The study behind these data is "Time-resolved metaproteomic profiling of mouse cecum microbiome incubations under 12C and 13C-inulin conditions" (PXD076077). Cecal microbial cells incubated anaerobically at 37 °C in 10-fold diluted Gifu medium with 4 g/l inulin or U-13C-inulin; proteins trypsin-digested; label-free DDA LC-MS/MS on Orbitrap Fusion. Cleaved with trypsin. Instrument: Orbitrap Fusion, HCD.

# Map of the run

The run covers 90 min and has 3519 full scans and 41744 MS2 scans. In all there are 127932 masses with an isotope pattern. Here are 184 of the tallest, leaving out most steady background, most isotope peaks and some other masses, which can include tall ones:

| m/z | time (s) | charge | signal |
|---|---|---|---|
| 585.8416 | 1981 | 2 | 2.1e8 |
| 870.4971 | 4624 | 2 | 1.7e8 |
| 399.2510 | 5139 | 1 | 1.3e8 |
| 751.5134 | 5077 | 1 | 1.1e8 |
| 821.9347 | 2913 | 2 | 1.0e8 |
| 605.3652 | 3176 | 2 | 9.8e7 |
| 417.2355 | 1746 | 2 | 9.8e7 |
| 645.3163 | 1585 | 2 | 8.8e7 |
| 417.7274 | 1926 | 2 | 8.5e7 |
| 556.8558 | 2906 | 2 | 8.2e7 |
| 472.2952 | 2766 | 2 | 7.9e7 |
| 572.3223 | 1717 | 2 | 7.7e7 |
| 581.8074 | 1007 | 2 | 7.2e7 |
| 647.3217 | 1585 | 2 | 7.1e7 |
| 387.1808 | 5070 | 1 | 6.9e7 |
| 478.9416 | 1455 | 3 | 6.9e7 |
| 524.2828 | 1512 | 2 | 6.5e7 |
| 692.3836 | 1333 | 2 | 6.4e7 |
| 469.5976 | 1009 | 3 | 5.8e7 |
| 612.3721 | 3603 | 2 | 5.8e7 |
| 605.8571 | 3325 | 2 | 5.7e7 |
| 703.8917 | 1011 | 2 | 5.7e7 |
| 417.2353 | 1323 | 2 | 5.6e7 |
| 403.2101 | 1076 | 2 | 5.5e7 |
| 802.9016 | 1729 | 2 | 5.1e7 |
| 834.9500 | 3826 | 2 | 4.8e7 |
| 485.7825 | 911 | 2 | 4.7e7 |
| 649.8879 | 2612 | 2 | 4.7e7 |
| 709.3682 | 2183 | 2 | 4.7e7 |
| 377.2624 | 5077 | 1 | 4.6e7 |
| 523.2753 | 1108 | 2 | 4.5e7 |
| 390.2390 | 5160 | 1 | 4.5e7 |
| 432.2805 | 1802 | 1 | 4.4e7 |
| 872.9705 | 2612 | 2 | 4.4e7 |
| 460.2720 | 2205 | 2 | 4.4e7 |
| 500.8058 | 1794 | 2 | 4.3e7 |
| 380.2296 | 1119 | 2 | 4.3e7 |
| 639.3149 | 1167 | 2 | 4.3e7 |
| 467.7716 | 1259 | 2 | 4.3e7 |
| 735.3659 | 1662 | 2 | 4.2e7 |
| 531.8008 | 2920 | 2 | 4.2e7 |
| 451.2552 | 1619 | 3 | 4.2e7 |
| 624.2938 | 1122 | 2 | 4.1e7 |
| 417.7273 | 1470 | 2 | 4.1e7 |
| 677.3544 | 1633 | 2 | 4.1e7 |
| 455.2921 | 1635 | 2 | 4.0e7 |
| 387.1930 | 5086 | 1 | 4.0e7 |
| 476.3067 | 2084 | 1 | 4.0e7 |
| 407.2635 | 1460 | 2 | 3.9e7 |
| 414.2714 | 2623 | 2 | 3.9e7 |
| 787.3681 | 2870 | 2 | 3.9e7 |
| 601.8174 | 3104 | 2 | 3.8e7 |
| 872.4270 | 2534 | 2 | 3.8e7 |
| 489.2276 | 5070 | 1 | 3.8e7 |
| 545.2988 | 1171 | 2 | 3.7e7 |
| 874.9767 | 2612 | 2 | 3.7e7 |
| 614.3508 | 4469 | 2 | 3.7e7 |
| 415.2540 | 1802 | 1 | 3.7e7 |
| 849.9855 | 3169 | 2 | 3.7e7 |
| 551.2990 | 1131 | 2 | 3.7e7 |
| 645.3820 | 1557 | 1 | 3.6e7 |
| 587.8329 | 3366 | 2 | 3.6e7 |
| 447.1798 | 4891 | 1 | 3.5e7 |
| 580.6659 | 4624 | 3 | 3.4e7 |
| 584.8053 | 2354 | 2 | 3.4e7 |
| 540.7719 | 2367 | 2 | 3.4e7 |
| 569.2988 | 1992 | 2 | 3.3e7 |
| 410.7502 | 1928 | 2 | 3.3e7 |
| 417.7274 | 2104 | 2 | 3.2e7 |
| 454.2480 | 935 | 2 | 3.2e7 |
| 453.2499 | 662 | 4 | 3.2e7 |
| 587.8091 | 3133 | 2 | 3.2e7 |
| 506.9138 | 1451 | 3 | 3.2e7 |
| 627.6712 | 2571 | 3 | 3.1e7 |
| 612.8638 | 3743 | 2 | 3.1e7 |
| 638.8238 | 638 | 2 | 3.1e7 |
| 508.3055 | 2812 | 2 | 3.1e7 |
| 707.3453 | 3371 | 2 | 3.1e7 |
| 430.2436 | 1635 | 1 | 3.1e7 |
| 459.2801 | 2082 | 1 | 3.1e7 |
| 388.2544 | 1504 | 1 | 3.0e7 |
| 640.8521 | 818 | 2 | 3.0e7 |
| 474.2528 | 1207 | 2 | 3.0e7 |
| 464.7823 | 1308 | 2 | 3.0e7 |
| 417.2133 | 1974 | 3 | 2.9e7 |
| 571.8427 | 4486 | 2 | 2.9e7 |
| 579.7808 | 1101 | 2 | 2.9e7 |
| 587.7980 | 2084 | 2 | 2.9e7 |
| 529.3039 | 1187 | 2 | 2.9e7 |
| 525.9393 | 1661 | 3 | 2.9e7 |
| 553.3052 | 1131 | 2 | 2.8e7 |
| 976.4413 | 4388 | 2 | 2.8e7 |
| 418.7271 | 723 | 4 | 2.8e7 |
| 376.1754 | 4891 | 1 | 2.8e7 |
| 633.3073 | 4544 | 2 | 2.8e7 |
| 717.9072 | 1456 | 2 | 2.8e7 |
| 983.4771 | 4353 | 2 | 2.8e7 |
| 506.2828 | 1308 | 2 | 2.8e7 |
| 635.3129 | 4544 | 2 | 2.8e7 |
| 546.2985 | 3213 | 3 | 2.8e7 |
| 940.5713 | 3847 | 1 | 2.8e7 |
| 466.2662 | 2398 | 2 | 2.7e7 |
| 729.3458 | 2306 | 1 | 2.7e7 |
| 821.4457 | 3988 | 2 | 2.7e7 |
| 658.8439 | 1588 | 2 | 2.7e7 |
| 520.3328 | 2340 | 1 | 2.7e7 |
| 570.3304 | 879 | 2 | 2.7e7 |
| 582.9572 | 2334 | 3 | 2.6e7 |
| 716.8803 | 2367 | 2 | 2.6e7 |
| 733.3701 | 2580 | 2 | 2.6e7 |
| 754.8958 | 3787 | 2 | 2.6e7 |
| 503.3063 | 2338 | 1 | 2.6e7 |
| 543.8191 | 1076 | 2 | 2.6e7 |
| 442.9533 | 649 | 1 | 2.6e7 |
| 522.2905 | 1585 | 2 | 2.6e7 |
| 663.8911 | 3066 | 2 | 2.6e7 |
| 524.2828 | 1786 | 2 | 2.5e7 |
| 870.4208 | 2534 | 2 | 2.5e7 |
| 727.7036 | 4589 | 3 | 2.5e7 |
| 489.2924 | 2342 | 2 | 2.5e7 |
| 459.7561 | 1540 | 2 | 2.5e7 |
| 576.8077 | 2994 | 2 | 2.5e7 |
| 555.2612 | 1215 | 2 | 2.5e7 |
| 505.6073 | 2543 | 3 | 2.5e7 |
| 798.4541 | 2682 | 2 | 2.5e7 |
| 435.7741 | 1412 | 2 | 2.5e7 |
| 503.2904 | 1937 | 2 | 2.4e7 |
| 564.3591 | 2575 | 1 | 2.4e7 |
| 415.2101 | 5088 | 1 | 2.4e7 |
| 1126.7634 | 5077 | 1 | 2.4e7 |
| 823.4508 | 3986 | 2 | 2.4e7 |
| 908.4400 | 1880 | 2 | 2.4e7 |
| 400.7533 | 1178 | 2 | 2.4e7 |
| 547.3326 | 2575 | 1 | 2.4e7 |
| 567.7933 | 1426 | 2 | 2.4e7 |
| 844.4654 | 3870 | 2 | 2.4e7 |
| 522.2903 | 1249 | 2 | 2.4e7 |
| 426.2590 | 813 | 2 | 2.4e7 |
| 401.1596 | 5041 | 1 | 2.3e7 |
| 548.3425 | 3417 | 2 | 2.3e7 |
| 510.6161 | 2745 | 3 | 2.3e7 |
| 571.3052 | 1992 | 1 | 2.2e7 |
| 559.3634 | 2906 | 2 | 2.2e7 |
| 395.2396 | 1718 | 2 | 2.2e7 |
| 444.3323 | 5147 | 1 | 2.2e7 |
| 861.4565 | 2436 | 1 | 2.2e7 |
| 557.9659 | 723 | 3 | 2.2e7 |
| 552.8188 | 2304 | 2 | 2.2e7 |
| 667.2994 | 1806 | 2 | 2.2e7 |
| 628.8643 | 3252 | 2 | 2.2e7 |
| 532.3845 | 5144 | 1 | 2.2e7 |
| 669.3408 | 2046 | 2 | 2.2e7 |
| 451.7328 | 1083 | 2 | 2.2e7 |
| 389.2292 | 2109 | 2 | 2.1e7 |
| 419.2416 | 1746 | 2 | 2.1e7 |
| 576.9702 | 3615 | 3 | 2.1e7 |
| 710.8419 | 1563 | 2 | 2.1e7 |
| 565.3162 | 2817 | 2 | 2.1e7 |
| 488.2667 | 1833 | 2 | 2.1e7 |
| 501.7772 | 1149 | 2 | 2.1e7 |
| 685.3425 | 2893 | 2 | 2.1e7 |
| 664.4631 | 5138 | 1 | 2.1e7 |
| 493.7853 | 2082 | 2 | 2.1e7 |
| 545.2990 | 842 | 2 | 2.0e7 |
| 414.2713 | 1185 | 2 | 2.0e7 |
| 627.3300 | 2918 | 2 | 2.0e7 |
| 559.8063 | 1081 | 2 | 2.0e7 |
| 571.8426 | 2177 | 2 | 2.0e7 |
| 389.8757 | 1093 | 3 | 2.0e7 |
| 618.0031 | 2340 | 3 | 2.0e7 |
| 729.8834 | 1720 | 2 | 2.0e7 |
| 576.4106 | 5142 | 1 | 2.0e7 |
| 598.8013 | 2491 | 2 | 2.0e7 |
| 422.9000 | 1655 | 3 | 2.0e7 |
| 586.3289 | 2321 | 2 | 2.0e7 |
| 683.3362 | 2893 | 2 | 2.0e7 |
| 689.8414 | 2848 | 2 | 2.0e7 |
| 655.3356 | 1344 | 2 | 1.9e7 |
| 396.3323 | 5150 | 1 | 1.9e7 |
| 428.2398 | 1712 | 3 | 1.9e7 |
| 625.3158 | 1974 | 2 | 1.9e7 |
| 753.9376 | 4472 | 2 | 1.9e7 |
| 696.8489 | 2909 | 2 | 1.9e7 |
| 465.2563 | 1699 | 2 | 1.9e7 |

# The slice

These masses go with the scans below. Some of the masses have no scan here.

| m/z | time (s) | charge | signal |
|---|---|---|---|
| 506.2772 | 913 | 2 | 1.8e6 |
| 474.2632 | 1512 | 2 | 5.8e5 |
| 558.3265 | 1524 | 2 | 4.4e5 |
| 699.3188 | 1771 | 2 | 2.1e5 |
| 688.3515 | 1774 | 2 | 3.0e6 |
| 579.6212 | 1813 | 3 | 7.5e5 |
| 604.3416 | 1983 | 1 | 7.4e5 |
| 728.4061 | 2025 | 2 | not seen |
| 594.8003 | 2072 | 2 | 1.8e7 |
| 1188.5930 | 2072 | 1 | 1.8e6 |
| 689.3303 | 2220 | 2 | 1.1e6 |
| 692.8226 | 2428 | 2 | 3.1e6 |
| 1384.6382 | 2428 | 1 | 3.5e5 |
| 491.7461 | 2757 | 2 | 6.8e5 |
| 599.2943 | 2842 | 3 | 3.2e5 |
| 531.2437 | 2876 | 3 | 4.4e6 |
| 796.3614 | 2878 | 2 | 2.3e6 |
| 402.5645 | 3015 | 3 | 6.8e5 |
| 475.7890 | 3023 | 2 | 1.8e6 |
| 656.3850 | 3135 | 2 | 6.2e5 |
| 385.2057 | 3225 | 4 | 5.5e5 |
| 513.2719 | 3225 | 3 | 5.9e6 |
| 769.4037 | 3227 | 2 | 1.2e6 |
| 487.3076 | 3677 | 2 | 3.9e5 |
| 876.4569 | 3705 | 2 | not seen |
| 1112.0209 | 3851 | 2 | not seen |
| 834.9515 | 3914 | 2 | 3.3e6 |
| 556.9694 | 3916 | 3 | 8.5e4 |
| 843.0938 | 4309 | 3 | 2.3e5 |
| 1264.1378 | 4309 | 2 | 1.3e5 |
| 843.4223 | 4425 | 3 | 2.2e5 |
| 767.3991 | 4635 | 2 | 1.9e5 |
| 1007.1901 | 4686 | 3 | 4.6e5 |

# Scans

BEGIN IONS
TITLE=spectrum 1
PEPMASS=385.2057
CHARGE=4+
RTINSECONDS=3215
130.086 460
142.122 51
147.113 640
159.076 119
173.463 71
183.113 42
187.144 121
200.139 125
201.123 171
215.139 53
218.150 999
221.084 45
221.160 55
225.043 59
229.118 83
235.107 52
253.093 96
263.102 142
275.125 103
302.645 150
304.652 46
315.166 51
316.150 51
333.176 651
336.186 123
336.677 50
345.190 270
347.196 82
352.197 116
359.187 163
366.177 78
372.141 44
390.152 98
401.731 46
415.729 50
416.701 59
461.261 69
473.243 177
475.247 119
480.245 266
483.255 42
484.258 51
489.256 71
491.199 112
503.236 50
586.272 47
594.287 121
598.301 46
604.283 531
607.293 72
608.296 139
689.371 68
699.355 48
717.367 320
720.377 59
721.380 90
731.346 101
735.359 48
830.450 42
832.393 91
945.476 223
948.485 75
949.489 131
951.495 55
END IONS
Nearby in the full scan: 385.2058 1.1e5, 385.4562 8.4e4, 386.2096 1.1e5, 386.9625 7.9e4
Assignment: LTHHDILDLFDAK [confident, 99%]
Peak labels:
m/z 147.113: y1
m/z 218.150: y2
m/z 333.176: y3
m/z 480.245: y4
m/z 215.139: b2
m/z 352.197: b3
m/z 489.256: b4
m/z 604.283: b5
m/z 302.645: b5^2
m/z 717.367: b6
m/z 359.187: b6^2
m/z 830.450: b7
m/z 415.729: b7^2
m/z 945.476: b8
m/z 473.243: b8^2
m/z 130.086: y1-NH3
m/z 200.139: y2-H2O
m/z 201.123: y2-NH3
m/z 315.166: y3-H2O
m/z 316.150: y3-NH3
m/z 586.272: b5-H2O
m/z 699.355: b6-H2O
m/z 187.144: a2
m/z 461.261: a4
m/z 689.371: a6
m/z 229.118: internal DI
m/z 235.107: internal FD-CO
m/z 253.093: internal HD
m/z 263.102: internal FD
m/z 275.125: internal HH
m/z 366.177: internal HDI
m/z 390.152: internal HHD
m/z 491.199: internal THHD
m/z 503.236: internal HHDI

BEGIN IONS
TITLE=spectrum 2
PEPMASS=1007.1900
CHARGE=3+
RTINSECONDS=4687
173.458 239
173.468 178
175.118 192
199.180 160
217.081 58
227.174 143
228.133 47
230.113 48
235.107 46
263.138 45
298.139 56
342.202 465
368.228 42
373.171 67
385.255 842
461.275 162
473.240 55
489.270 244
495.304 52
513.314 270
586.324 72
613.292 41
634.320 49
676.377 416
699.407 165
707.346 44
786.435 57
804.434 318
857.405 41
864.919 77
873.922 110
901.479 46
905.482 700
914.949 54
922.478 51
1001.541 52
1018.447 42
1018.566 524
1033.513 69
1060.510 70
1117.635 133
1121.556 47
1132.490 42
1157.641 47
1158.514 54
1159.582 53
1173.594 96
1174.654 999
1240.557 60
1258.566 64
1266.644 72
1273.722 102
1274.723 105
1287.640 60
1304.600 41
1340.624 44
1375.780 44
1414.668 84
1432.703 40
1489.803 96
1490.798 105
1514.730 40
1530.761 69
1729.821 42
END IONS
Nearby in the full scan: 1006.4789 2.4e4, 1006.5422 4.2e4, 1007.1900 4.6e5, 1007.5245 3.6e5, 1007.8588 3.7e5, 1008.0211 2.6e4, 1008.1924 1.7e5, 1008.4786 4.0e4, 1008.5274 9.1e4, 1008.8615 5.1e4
Assignment: IIDFPLSNC[Carbamidomethyl]INSGVDTVGVLTQYQPLR [confident, 99%]
Peak labels:
m/z 175.118: y1
m/z 385.255: y3
m/z 513.314: y4
m/z 676.377: y5
m/z 804.434: y6
m/z 905.482: y7
m/z 1018.566: y8
m/z 1117.635: y9
m/z 1174.654: y10
m/z 1273.722: y11
m/z 1489.803: y13
m/z 227.174: b2
m/z 342.202: b3
m/z 489.270: b4
m/z 586.324: b5
m/z 699.407: b6
m/z 786.435: b7
m/z 1060.510: b9
m/z 1173.594: b10
m/z 1287.640: b11
m/z 1530.761: b14
m/z 368.228: y3-NH3
m/z 495.304: y4-H2O
m/z 1001.541: y8-NH3
m/z 1414.668: b13-NH3
m/z 1729.821: b16-NH3
m/z 199.180: a2
m/z 461.275: a4
m/z 217.081: internal DT
m/z 228.133: internal IN
m/z 230.113: internal TQ
m/z 373.171: internal GVDT
m/z 473.240: internal IDFP
m/z 1274.723: y11 isotope
m/z 1490.798: y13 isotope

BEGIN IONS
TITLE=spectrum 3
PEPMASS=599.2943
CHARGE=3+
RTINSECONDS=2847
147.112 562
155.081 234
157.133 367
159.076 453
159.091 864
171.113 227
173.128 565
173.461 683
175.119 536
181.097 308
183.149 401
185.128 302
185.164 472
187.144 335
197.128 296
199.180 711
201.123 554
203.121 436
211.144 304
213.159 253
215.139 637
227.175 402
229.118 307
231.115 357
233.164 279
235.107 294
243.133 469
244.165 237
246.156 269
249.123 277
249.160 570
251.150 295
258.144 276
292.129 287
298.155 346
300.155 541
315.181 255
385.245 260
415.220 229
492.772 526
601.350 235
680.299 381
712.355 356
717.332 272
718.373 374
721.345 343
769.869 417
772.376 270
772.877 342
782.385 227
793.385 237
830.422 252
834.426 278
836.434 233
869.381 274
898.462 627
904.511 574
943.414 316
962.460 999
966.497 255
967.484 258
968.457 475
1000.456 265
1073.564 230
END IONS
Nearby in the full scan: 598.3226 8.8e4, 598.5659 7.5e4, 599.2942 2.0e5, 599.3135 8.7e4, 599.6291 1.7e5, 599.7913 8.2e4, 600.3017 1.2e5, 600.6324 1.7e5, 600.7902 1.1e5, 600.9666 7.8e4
Assignment: TGVDFWKPM[Oxidation]TIEEAR [confident, 99%]
Peak labels:
m/z 175.119: y1
m/z 246.156: y2
m/z 718.373: y6
m/z 962.460: y8
m/z 712.355: y11^2
m/z 769.869: y12^2
m/z 159.076: b2
m/z 258.144: b3
m/z 898.462: y8-CH4SO
m/z 159.091: Imm-W

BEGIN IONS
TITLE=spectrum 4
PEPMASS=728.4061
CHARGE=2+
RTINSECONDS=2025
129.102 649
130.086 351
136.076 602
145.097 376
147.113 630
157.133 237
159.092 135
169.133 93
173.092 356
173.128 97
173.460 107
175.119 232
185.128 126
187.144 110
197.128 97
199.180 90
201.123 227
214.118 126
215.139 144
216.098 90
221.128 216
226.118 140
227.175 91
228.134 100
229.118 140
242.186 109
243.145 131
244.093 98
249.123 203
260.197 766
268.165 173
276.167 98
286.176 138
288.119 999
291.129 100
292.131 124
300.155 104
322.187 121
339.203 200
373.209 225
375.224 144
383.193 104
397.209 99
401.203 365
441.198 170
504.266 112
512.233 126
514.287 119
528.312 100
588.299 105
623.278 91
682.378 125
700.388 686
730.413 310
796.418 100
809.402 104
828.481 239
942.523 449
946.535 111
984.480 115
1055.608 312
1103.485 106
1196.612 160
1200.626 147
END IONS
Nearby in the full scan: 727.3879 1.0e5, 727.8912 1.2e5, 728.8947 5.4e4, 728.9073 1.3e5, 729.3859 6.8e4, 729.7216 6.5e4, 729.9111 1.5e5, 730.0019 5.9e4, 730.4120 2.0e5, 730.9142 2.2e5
Assignment: TADLLNKPVEDLK [confident, 99%]
Peak labels:
m/z 147.113: y1
m/z 260.197: y2
m/z 375.224: y3
m/z 504.266: y4
m/z 700.388: y6
m/z 828.481: y7
m/z 942.523: y8
m/z 1055.608: y9
m/z 528.312: y9^2
m/z 173.092: b2
m/z 288.119: b3
m/z 401.203: b4
m/z 514.287: b5
m/z 1196.612: b11
m/z 129.102: y1-H2O
m/z 130.086: y1-NH3
m/z 242.186: y2-H2O
m/z 682.378: y6-H2O
m/z 383.193: b4-H2O
m/z 145.097: a2
m/z 373.209: a4
m/z 169.133: internal PV-CO
m/z 197.128: internal PV
m/z 199.180: internal LL-CO
m/z 201.123: internal DL-CO
m/z 227.175: internal LL
m/z 228.134: internal LN
m/z 229.118: internal DL
m/z 243.145: internal NK
m/z 300.155: internal ADL
m/z 441.198: internal PVED

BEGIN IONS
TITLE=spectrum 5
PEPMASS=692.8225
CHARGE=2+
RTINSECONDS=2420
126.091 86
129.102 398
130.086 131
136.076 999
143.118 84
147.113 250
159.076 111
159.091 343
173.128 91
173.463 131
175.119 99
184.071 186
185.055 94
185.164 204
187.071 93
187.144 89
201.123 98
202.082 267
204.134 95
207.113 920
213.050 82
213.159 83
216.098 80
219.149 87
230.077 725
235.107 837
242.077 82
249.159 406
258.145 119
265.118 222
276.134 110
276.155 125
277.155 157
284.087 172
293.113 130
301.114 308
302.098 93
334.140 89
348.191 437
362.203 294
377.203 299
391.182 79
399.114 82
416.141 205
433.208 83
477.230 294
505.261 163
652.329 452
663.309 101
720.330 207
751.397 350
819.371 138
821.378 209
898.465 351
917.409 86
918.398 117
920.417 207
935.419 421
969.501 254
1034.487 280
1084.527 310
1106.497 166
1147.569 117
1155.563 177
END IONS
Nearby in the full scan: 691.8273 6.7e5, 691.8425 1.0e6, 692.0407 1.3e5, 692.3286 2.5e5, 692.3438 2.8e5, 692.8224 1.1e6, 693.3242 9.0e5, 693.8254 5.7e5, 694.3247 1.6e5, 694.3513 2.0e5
Assignment: NDADAFVFQTEK [confident, 99%]
Peak labels:
m/z 147.113: y1
m/z 276.155: y2
m/z 377.203: y3
m/z 505.261: y4
m/z 652.329: y5
m/z 751.397: y6
m/z 898.465: y7
m/z 969.501: y8
m/z 1084.527: y9
m/z 1155.563: y10
m/z 230.077: b2
m/z 301.114: b3
m/z 416.141: b4
m/z 129.102: y1-H2O
m/z 130.086: y1-NH3
m/z 258.145: y2-H2O
m/z 213.050: b2-NH3
m/z 284.087: b3-NH3
m/z 399.114: b4-NH3
m/z 202.082: a2
m/z 302.098: internal DAD
m/z 334.140: internal DAF
m/z 433.208: internal DAFV

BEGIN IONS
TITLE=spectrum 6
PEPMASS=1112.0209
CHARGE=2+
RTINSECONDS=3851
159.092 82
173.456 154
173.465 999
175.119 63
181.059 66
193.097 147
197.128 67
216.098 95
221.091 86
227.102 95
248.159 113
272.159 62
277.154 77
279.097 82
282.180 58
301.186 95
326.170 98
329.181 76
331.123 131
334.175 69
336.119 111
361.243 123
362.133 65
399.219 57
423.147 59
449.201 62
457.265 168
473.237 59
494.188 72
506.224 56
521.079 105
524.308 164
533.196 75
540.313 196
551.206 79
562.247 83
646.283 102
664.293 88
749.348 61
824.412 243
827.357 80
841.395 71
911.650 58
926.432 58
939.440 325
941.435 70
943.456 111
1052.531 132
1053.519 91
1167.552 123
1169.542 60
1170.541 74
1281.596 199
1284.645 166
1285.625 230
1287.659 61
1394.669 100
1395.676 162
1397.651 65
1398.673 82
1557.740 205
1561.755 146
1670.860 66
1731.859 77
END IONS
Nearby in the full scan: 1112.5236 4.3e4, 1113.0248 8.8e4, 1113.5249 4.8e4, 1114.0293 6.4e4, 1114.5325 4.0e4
Assignment: GYDSAGIYLNDLN[Deamidated]GNEYLTK selected as M+2 [fairly confident, 90%]
Peak labels:
m/z 248.159: y2
m/z 361.243: y3
m/z 524.308: y4
m/z 824.412: y7
m/z 939.440: y8
m/z 1052.531: y9
m/z 1167.552: y10
m/z 1281.596: y11
m/z 1394.669: y12
m/z 1557.740: y13
m/z 943.456: y17^2
m/z 221.091: b2
m/z 336.119: b3
m/z 423.147: b4
m/z 494.188: b5
m/z 551.206: b6
m/z 664.293: b7
m/z 827.357: b8
m/z 533.196: b6-H2O
m/z 646.283: b7-H2O
m/z 193.097: a2
m/z 216.098: internal SAG
m/z 329.181: internal SAGI
m/z 331.123: internal DSAG
m/z 334.175: internal GIY
m/z 506.224: internal YLND
m/z 1395.676: y12 isotope

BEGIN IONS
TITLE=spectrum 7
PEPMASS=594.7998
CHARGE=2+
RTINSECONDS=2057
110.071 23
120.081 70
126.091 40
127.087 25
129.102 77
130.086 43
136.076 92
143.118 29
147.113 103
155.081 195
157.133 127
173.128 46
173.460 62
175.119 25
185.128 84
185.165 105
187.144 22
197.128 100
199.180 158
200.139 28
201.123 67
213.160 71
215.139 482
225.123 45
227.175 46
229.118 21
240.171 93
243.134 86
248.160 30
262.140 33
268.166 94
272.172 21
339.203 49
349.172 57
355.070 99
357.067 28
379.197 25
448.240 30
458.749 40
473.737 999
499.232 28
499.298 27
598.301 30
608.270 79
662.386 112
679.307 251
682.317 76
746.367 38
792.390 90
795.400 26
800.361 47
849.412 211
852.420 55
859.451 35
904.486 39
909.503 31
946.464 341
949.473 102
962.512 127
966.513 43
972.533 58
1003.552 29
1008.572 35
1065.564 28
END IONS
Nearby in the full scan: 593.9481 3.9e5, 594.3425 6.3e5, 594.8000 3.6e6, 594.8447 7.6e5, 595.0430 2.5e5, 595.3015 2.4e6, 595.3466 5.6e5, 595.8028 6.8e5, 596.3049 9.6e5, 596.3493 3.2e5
Assignment: ELPGIAC[Carbamidomethyl]VSDK [confident, 99%]
Peak labels:
m/z 147.113: y1
m/z 262.140: y2
m/z 349.172: y3
m/z 448.240: y4
m/z 608.270: y5
m/z 679.307: y6
m/z 792.390: y7
m/z 849.412: y8
m/z 946.464: y9
m/z 473.737: y9^2
m/z 243.134: b2
m/z 129.102: y1-H2O
m/z 130.086: y1-NH3
m/z 225.123: b2-H2O
m/z 379.197: b4-H2O
m/z 215.139: a2
m/z 127.087: internal PG-CO
m/z 155.081: internal PG
m/z 157.133: internal IA-CO
m/z 185.128: internal IA
m/z 268.166: internal LPG
m/z 339.203: internal PGIA
m/z 499.232: internal PGIAC[Carbamidomethyl]
m/z 598.301: internal PGIAC[Carbamidomethyl]V

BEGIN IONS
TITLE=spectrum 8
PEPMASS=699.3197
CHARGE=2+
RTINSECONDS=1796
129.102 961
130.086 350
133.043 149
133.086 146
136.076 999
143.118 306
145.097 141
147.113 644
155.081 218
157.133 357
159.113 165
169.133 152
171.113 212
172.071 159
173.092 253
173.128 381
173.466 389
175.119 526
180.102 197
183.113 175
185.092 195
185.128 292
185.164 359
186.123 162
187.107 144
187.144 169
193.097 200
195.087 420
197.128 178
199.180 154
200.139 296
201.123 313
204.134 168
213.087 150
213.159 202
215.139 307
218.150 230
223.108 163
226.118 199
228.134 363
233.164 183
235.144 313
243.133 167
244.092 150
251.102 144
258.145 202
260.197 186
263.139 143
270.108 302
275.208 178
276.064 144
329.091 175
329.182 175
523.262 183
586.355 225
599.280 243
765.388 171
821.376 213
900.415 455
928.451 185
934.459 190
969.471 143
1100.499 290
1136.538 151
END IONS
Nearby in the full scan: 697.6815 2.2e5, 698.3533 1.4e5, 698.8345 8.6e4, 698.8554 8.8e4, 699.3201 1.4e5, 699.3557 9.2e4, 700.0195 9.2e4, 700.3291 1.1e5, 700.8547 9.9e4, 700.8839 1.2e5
Assignment: EAPGDYELYQGR [confident, 99%]
Peak labels:
m/z 175.119: y1
m/z 523.262: y4
m/z 765.388: y6
m/z 928.451: y7
m/z 1100.499: y9
m/z 599.280: y10^2
m/z 173.092: a2
m/z 136.076: Imm-Y

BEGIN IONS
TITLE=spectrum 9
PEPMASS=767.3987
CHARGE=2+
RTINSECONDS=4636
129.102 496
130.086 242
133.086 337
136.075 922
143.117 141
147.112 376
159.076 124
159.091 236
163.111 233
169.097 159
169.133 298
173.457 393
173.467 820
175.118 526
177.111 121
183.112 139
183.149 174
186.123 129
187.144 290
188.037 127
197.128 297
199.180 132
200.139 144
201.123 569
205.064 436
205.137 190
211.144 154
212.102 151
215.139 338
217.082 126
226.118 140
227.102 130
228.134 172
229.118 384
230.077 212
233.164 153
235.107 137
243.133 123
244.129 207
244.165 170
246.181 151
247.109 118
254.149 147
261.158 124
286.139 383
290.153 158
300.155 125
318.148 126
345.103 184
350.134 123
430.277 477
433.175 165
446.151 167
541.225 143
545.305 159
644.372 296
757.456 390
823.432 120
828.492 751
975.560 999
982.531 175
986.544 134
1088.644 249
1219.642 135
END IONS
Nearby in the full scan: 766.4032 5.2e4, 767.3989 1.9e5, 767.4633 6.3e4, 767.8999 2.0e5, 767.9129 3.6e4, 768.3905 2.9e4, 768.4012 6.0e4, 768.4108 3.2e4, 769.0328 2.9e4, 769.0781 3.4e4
Assignment: GGDDTLFALVDGVVR [confident, 99%]
Peak labels:
m/z 175.118: y1
m/z 430.277: y4
m/z 545.305: y5
m/z 644.372: y6
m/z 757.456: y7
m/z 828.492: y8
m/z 975.560: y9
m/z 1088.644: y10
m/z 230.077: b3
m/z 345.103: b4
m/z 446.151: b5
m/z 541.225: b6-H2O

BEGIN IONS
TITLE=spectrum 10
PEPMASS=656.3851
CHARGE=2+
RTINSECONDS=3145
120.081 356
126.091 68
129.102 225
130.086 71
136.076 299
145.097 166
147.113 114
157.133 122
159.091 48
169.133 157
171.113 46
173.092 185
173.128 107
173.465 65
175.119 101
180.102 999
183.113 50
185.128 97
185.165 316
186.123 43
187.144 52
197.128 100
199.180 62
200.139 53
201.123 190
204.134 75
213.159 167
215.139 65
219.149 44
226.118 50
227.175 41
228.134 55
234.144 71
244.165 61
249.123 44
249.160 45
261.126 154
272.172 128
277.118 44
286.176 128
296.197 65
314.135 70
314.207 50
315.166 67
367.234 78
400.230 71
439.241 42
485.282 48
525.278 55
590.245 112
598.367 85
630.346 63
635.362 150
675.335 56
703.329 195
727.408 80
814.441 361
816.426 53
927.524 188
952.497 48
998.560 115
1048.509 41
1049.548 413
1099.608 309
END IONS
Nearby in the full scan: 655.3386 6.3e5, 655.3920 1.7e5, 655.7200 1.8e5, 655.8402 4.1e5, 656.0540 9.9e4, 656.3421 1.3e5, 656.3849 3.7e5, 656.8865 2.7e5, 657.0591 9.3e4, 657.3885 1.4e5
Assignment: LVTALSELNVPR [confident, 99%]
Peak labels:
m/z 175.119: y1
m/z 272.172: y2
m/z 485.282: y4
m/z 598.367: y5
m/z 727.408: y6
m/z 814.441: y7
m/z 927.524: y8
m/z 998.560: y9
m/z 1099.608: y10
m/z 213.159: b2
m/z 314.207: b3
m/z 296.197: b3-H2O
m/z 367.234: b4-H2O
m/z 185.165: a2
m/z 286.176: internal TAL

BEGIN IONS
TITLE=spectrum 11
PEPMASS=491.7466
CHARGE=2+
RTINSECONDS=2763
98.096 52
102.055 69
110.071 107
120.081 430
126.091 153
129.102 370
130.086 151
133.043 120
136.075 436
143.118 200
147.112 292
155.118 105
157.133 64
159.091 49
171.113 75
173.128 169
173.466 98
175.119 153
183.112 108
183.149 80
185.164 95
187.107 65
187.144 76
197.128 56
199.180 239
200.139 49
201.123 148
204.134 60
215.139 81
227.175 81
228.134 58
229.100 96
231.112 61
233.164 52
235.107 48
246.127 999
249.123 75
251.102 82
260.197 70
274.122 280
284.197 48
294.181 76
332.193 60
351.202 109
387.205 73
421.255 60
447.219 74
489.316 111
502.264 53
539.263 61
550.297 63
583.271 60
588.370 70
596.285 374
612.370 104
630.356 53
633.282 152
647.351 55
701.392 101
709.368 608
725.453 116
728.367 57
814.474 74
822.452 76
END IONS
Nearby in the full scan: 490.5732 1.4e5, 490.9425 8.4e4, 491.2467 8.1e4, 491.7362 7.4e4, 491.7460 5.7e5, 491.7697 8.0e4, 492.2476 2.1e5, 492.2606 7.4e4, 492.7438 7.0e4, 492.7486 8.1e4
Assignment: C[Carbamidomethyl]LLGGMGFK [confident, 99%]
Peak labels:
m/z 147.112: y1
m/z 294.181: y2
m/z 351.202: y3
m/z 539.263: y5
m/z 596.285: y6
m/z 709.368: y7
m/z 822.452: y8
m/z 274.122: b2
m/z 387.205: b3
m/z 129.102: y1-H2O
m/z 130.086: y1-NH3
m/z 133.043: a1
m/z 246.127: a2
m/z 143.118: internal LG-CO
m/z 171.113: internal LG
m/z 199.180: internal LL-CO
m/z 227.175: internal LL
m/z 228.134: internal LGG
m/z 284.197: internal LLG
m/z 120.081: Imm-F

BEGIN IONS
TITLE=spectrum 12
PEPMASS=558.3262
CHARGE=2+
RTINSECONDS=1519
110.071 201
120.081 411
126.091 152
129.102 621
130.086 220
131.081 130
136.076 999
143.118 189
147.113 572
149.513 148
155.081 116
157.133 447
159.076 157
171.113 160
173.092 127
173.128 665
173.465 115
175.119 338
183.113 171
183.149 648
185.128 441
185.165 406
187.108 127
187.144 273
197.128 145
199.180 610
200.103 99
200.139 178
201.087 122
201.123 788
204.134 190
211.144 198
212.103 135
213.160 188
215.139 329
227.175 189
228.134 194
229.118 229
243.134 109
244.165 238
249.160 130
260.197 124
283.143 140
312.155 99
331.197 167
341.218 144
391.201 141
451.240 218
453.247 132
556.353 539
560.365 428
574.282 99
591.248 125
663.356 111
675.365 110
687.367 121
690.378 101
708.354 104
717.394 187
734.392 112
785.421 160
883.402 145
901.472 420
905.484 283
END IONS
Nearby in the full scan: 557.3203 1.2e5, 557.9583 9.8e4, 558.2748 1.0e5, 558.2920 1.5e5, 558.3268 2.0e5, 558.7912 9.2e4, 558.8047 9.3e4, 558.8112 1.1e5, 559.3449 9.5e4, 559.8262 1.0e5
Assignment: QALLIDQSPK selected as M+3 [leaning, 70%]
Peak labels:
m/z 147.113: y1
m/z 244.165: y2
m/z 331.197: y3
m/z 574.282: y5
m/z 687.367: y6
m/z 200.103: b2
m/z 129.102: y1-H2O
m/z 130.086: y1-NH3

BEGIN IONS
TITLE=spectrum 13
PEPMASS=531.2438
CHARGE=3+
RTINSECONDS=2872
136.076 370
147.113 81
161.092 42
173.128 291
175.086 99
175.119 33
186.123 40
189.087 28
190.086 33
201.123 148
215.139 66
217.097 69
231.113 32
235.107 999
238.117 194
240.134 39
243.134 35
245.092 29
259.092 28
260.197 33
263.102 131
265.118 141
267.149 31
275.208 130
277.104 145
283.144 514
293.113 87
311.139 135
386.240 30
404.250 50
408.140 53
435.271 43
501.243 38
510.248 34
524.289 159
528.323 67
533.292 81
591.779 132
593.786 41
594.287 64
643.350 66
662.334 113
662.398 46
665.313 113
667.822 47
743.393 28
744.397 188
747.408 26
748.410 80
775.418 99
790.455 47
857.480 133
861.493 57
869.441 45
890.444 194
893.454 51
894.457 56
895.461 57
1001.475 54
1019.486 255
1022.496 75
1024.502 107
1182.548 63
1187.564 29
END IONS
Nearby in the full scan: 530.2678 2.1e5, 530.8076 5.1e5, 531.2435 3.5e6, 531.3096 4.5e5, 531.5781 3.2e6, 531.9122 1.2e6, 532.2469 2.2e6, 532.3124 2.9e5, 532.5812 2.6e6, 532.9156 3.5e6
Assignment: DFFYEDLEEEKK [confident, 99%]
Peak labels:
m/z 147.113: y1
m/z 275.208: y2
m/z 404.250: y3
m/z 533.292: y4
m/z 267.149: y4^2
m/z 662.334: y5
m/z 775.418: y6
m/z 890.444: y7
m/z 1019.486: y8
m/z 510.248: y8^2
m/z 1182.548: y9
m/z 591.779: y9^2
m/z 665.313: y10^2
m/z 263.102: b2
m/z 386.240: y3-H2O
m/z 1001.475: y8-H2O
m/z 501.243: y8-H2O^2
m/z 245.092: b2-H2O
m/z 235.107: a2
m/z 215.139: internal LE-CO
m/z 243.134: internal LE
m/z 259.092: internal EE
m/z 265.118: internal YE-CO
m/z 283.144: internal FY-CO
m/z 293.113: internal YE
m/z 311.139: internal FY
m/z 408.140: internal YED
m/z 136.076: Imm-Y

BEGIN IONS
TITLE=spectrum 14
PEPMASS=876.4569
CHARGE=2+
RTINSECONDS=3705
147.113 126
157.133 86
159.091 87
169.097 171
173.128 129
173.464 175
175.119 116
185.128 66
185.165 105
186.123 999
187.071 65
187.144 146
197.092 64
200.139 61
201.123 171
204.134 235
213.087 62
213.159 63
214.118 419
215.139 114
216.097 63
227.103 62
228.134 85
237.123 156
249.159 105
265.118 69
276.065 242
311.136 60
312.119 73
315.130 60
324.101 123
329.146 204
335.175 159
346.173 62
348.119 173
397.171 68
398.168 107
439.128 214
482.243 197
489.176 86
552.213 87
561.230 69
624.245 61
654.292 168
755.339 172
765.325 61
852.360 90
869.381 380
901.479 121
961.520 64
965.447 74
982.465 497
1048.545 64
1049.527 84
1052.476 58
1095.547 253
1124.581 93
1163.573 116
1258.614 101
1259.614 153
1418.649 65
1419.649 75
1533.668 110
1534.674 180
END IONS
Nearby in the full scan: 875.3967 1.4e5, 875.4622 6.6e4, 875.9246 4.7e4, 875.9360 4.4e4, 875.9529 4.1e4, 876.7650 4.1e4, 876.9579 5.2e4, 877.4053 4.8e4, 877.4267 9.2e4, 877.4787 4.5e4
Assignment: TVGEQLYNQFGVGLAR [fairly confident, 90%]
Peak labels:
m/z 175.119: y1
m/z 961.520: y9
m/z 1124.581: y10
m/z 201.123: b2
m/z 173.128: a2

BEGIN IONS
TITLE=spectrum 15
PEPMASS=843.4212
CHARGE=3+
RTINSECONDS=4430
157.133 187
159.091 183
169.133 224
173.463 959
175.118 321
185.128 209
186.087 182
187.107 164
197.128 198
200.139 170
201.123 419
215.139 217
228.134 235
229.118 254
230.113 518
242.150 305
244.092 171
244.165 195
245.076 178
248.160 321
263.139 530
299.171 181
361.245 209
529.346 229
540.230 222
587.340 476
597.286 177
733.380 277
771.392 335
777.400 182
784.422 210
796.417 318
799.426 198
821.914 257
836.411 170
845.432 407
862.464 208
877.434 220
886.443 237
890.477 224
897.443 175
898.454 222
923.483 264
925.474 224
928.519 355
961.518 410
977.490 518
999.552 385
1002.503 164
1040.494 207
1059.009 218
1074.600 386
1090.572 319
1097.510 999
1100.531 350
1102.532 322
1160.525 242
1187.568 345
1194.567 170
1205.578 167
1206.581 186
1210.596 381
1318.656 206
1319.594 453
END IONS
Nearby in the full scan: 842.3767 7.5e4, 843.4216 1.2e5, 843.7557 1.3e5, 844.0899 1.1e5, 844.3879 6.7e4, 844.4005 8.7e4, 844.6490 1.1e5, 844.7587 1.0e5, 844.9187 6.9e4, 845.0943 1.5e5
Assignment: QN[Deamidated]GSLIAVGGYGSLLGDEGSGYAITK [fairly confident, 85%]
Peak labels:
m/z 248.160: y2
m/z 361.245: y3
m/z 796.417: y8
m/z 925.474: y9
m/z 1040.494: y10
m/z 1097.510: y11
m/z 1210.596: y12
m/z 244.092: b2
m/z 784.422: b8
m/z 898.454: b10
m/z 1205.578: b13
m/z 1318.656: b14
m/z 597.286: b6-NH3
m/z 1100.531: b12-H2O
m/z 1187.568: b13-H2O
m/z 228.134: internal AVG
m/z 1206.581: b13 isotope

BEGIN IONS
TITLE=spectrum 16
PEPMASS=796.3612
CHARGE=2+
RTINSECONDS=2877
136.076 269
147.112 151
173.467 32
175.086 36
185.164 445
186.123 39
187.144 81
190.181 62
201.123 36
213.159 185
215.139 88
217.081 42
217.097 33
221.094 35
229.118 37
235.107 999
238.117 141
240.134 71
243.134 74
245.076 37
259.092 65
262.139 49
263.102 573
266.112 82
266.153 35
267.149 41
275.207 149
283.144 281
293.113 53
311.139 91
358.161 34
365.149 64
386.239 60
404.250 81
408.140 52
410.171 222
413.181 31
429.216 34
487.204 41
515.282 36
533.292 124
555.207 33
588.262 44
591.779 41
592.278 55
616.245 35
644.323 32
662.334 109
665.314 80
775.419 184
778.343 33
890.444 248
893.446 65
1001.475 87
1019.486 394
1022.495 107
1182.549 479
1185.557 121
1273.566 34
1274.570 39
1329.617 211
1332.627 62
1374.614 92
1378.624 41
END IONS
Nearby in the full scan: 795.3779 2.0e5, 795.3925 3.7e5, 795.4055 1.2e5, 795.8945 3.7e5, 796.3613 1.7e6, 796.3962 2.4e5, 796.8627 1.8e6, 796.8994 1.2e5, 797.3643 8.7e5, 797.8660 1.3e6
The same neutral mass as scan 13, at another charge and at about the same time. Recurring here: scan 13's y4, y5, y6, y7, y8, y9, y9^2 and y10^2.
Assignment: DFFYEDLEEEKK [confident, 99%]
Peak labels:
m/z 147.112: y1
m/z 275.207: y2
m/z 404.250: y3
m/z 533.292: y4
m/z 662.334: y5
m/z 775.419: y6
m/z 890.444: y7
m/z 1019.486: y8
m/z 1182.549: y9
m/z 591.779: y9^2
m/z 1329.617: y10
m/z 665.314: y10^2
m/z 263.102: b2
m/z 410.171: b3
m/z 386.239: y3-H2O
m/z 515.282: y4-H2O
m/z 644.323: y5-H2O
m/z 1001.475: y8-H2O
m/z 235.107: a2
m/z 201.123: internal DL-CO
m/z 215.139: internal LE-CO
m/z 217.081: internal ED-CO
m/z 229.118: internal DL
m/z 243.134: internal LE
m/z 245.076: internal ED
m/z 259.092: internal EE
m/z 283.144: internal FY-CO
m/z 293.113: internal YE
m/z 311.139: internal FY
m/z 358.161: internal EDL
m/z 408.140: internal YED
m/z 487.204: internal EDLE
m/z 555.207: internal FYED
m/z 136.076: Imm-Y
m/z 592.278: y9^2 isotope

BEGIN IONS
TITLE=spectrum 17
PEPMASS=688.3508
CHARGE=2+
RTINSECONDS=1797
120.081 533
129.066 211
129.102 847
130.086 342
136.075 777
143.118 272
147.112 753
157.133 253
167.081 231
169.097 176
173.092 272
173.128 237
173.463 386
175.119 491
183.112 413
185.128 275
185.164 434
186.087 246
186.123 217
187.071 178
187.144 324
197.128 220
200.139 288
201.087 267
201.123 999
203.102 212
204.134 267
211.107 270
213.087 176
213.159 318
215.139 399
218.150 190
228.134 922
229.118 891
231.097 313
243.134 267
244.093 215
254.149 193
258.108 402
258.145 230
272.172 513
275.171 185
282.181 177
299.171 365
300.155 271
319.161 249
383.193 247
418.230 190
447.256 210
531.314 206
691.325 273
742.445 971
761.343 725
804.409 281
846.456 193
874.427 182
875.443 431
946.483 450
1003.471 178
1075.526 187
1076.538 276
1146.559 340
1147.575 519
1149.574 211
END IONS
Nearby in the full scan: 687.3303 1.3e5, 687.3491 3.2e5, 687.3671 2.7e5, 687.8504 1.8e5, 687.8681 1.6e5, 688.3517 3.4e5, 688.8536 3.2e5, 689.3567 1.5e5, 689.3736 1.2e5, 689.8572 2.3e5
Assignment: VEATEDSIIVDGK [confident, 99%]
Peak labels:
m/z 147.112: y1
m/z 204.134: y2
m/z 319.161: y3
m/z 418.230: y4
m/z 531.314: y5
m/z 846.456: y8
m/z 1076.538: y10
m/z 1147.575: y11
m/z 229.118: b2
m/z 300.155: b3
m/z 129.102: y1-H2O
m/z 130.086: y1-NH3
m/z 186.123: y2-H2O
m/z 211.107: b2-H2O
m/z 383.193: b4-H2O
m/z 201.123: a2

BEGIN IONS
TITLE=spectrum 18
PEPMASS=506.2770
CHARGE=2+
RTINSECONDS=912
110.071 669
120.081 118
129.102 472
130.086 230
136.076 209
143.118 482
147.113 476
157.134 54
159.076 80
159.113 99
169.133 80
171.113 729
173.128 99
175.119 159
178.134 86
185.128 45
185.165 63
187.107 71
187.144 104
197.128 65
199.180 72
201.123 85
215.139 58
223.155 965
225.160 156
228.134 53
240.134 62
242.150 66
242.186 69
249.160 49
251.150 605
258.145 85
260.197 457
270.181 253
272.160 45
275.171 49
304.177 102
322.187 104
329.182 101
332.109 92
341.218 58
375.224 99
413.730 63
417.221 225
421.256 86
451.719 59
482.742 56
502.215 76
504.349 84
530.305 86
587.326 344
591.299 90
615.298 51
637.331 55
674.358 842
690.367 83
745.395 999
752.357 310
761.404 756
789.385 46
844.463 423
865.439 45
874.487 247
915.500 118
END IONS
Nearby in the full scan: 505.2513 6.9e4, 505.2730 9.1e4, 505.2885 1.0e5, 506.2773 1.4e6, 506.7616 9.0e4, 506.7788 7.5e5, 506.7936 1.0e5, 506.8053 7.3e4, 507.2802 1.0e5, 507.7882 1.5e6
Assignment: HIAVTDDLK [confident, 99%]
Peak labels:
m/z 147.113: y1
m/z 260.197: y2
m/z 375.224: y3
m/z 591.299: y5
m/z 690.367: y6
m/z 761.404: y7
m/z 874.487: y8
m/z 251.150: b2
m/z 322.187: b3
m/z 421.256: b4
m/z 637.331: b6
m/z 752.357: b7
m/z 865.439: b8
m/z 129.102: y1-H2O
m/z 130.086: y1-NH3
m/z 242.186: y2-H2O
m/z 304.177: b3-H2O
m/z 223.155: a2
m/z 143.118: internal AV-CO
m/z 157.134: internal IA-CO
m/z 171.113: internal AV
m/z 173.128: internal VT-CO
m/z 185.128: internal IA
m/z 201.123: internal VT
m/z 272.160: internal AVT
m/z 332.109: internal TDD
m/z 110.071: Imm-H

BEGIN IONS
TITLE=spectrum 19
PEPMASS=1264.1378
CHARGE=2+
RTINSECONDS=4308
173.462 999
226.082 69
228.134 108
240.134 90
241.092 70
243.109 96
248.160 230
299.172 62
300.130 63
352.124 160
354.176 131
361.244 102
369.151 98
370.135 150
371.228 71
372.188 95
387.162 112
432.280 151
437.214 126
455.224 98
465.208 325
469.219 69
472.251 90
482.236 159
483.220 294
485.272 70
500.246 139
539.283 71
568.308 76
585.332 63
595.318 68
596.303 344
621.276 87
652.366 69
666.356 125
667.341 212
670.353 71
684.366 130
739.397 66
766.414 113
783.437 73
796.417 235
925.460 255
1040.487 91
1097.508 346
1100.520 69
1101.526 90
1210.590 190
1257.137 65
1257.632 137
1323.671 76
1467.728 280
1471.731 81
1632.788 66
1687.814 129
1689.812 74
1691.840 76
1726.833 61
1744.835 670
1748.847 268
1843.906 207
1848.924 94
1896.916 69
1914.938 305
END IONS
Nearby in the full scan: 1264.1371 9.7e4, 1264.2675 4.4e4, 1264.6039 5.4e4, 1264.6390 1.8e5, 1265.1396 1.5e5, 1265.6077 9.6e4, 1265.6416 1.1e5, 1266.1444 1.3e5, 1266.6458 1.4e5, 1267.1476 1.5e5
Compared with scan 15, the neutral mass is about 0.98 Da lighter. Recurring here: that scan's y2, y3, y8, y9, y10, y11 and y12. Shifted by that mass: scan 15's b2 to 243.109, b8 to 783.437.
Assignment: QNGSLIAVGGYGSLLGDEGSGYAITK [confident, 99%]
Peak labels:
m/z 248.160: y2
m/z 361.244: y3
m/z 432.280: y4
m/z 652.366: y6
m/z 739.397: y7
m/z 796.417: y8
m/z 925.460: y9
m/z 1040.487: y10
m/z 1097.508: y11
m/z 1210.590: y12
m/z 1323.671: y13
m/z 1467.728: y15
m/z 1687.814: y17
m/z 1744.835: y18
m/z 1843.906: y19
m/z 1914.938: y20
m/z 243.109: b2
m/z 300.130: b3
m/z 387.162: b4
m/z 500.246: b5
m/z 684.366: b7
m/z 783.437: b8
m/z 1726.833: y18-H2O
m/z 1896.916: y20-H2O
m/z 226.082: b2-NH3
m/z 369.151: b4-H2O
m/z 370.135: b4-NH3
m/z 482.236: b5-H2O
m/z 483.220: b5-NH3
m/z 595.318: b6-H2O
m/z 596.303: b6-NH3
m/z 666.356: b7-H2O
m/z 667.341: b7-NH3
m/z 766.414: b8-NH3
m/z 472.251: a5
m/z 228.134: internal AVG
m/z 371.228: internal GSLI
m/z 372.188: internal NGSL

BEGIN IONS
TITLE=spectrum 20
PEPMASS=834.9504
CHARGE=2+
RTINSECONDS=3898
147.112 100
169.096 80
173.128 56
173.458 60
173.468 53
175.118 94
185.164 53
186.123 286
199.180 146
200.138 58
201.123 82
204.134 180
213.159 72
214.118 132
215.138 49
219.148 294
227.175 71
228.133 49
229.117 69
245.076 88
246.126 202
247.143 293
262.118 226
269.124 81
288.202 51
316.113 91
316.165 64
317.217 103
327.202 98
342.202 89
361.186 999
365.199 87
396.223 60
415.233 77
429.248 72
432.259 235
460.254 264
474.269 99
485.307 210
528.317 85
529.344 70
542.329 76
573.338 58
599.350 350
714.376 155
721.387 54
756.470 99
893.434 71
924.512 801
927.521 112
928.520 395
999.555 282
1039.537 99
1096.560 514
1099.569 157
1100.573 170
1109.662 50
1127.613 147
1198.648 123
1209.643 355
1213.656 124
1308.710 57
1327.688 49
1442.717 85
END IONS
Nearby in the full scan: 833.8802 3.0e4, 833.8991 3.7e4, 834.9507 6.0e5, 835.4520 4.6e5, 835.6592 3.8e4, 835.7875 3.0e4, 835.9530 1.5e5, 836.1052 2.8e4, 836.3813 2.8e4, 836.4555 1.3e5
Assignment: LLDEAQAGDNIGALLR [fairly confident, 85%]
Peak labels:
m/z 175.118: y1
m/z 288.202: y2
m/z 529.344: y5
m/z 756.470: y7
m/z 928.520: y9
m/z 999.555: y10
m/z 1127.613: y11
m/z 1198.648: y12
m/z 1327.688: y13
m/z 1442.717: y14
m/z 227.175: b2
m/z 342.202: b3
m/z 199.180: a2
Another precursor seems to contribute: VFNVLGDPIDGGPALGK [z=2] - y1 147.112, y2 204.134, b2 247.143, y3 317.217, b3 361.186, b4 460.254, y5 485.307, y6 542.329, b5 573.338, y7 599.350, y8 714.376, y10 924.512, y11 1039.537, y12 1096.560, y13 1209.643, y14 1308.710

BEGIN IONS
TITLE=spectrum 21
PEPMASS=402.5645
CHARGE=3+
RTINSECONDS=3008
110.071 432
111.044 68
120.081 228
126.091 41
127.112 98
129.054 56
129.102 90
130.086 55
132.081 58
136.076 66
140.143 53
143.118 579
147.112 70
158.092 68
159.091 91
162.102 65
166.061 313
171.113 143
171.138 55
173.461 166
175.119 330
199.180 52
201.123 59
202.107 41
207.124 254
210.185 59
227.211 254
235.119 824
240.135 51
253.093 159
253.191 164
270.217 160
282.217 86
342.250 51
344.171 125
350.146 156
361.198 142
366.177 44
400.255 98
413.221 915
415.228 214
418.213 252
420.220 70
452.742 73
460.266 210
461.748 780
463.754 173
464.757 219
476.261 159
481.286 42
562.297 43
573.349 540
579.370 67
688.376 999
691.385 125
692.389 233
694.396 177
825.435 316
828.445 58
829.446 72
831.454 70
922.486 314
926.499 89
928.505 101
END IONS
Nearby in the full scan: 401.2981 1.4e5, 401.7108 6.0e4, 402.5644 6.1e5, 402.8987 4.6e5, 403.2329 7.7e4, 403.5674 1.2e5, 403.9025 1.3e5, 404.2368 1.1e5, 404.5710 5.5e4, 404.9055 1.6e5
Assignment: LGIPHDLVWR [confident, 99%]
Peak labels:
m/z 175.119: y1
m/z 361.198: y2
m/z 460.266: y3
m/z 573.349: y4
m/z 688.376: y5
m/z 825.435: y6
m/z 413.221: y6^2
m/z 922.486: y7
m/z 461.748: y7^2
m/z 171.113: b2
m/z 158.092: y1-NH3
m/z 344.171: y2-NH3
m/z 452.742: y7-H2O^2
m/z 143.118: a2
m/z 207.124: internal PH-CO
m/z 235.119: internal PH
m/z 253.093: internal HD
m/z 350.146: internal PHD
m/z 366.177: internal HDL
m/z 562.297: internal PHDLV
m/z 110.071: Imm-H
m/z 159.091: Imm-W

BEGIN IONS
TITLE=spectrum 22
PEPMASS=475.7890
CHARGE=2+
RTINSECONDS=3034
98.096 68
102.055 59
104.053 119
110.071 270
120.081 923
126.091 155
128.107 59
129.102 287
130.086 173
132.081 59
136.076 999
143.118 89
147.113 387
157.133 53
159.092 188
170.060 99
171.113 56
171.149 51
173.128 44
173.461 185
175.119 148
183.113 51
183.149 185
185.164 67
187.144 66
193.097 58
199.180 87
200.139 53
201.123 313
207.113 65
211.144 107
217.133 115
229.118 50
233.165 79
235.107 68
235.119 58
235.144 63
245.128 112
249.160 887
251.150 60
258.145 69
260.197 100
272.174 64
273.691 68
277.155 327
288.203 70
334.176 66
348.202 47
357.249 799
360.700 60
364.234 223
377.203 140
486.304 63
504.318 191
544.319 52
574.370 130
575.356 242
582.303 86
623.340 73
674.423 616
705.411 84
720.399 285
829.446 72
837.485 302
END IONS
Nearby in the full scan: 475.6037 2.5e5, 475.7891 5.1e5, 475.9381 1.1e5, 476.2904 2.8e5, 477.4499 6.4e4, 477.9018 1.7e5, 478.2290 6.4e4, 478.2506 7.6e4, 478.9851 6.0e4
Assignment: IYVAFPIK [confident, 99%]
Peak labels:
m/z 147.113: y1
m/z 260.197: y2
m/z 357.249: y3
m/z 504.318: y4
m/z 575.356: y5
m/z 674.423: y6
m/z 837.485: y7
m/z 277.155: b2
m/z 129.102: y1-H2O
m/z 130.086: y1-NH3
m/z 486.304: y4-H2O
m/z 249.160: a2
m/z 143.118: internal VA-CO
m/z 171.113: internal VA
m/z 183.149: internal PI-CO
m/z 211.144: internal PI
m/z 217.133: internal FP-CO
m/z 245.128: internal FP
m/z 334.176: internal YVA
m/z 120.081: Imm-F
m/z 136.076: Imm-Y

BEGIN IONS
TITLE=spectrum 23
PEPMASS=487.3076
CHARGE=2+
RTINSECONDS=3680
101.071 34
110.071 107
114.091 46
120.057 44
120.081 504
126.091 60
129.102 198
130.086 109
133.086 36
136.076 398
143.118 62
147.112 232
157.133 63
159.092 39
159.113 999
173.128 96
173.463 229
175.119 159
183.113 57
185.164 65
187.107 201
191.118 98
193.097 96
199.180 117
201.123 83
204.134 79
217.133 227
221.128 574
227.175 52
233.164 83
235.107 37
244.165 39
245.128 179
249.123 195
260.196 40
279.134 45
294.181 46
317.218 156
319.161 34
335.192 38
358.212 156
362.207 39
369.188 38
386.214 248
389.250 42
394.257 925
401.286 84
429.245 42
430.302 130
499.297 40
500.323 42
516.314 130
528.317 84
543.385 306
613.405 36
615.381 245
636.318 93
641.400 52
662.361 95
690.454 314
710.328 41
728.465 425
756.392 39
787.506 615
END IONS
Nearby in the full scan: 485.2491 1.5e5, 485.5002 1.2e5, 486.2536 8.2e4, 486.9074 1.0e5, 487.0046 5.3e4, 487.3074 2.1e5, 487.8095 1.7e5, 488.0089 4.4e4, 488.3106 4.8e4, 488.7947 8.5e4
Assignment: SVPFLIGLK [confident, 99%]
Peak labels:
m/z 147.112: y1
m/z 260.196: y2
m/z 317.218: y3
m/z 430.302: y4
m/z 543.385: y5
m/z 690.454: y6
m/z 787.506: y7
m/z 394.257: y7^2
m/z 187.107: b2
m/z 129.102: y1-H2O
m/z 130.086: y1-NH3
m/z 159.113: a2
m/z 199.180: internal LI-CO
m/z 217.133: internal PF-CO
m/z 227.175: internal LI
m/z 245.128: internal PF
m/z 358.212: internal PFL
m/z 528.317: internal PFLIG
m/z 641.400: internal PFLIGL
m/z 120.081: Imm-F

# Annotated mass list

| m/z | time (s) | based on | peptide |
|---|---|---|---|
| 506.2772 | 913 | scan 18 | HIAVTDDLK |
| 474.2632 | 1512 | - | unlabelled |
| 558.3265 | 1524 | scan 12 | QALLIDQSPK selected as M+3 (uncertain) |
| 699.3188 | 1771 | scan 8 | EAPGDYELYQGR |
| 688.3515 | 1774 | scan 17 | VEATEDSIIVDGK |
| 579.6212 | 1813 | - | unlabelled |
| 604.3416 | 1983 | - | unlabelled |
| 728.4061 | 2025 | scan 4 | TADLLNKPVEDLK |
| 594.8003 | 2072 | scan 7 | ELPGIAC[Carbamidomethyl]VSDK |
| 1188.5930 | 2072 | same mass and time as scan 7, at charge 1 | ELPGIAC[Carbamidomethyl]VSDK |
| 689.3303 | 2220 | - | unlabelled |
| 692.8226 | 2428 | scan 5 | NDADAFVFQTEK |
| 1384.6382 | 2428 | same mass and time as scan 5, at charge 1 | NDADAFVFQTEK |
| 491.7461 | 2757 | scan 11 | C[Carbamidomethyl]LLGGMGFK |
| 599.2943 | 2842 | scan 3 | TGVDFWKPM[Oxidation]TIEEAR |
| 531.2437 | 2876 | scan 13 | DFFYEDLEEEKK |
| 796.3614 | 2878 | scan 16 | DFFYEDLEEEKK |
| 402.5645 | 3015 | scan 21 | LGIPHDLVWR |
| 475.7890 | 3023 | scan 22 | IYVAFPIK |
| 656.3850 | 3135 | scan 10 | LVTALSELNVPR |
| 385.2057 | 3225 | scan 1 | LTHHDILDLFDAK |
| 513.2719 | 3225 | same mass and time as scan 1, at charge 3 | LTHHDILDLFDAK |
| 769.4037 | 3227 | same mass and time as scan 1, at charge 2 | LTHHDILDLFDAK |
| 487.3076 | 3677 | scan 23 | SVPFLIGLK |
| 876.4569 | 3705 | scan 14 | TVGEQLYNQFGVGLAR |
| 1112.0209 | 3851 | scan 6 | GYDSAGIYLNDLN[Deamidated]GNEYLTK selected as M+2 |
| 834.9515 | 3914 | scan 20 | LLDEAQAGDNIGALLR |
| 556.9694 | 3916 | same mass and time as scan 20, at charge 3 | LLDEAQAGDNIGALLR |
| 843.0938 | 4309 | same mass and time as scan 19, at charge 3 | QNGSLIAVGGYGSLLGDEGSGYAITK |
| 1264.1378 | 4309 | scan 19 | QNGSLIAVGGYGSLLGDEGSGYAITK |
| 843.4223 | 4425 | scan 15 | QN[Deamidated]GSLIAVGGYGSLLGDEGSGYAITK |
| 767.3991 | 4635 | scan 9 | GGDDTLFALVDGVVR |
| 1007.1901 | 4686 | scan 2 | IIDFPLSNC[Carbamidomethyl]INSGVDTVGVLTQYQPLR |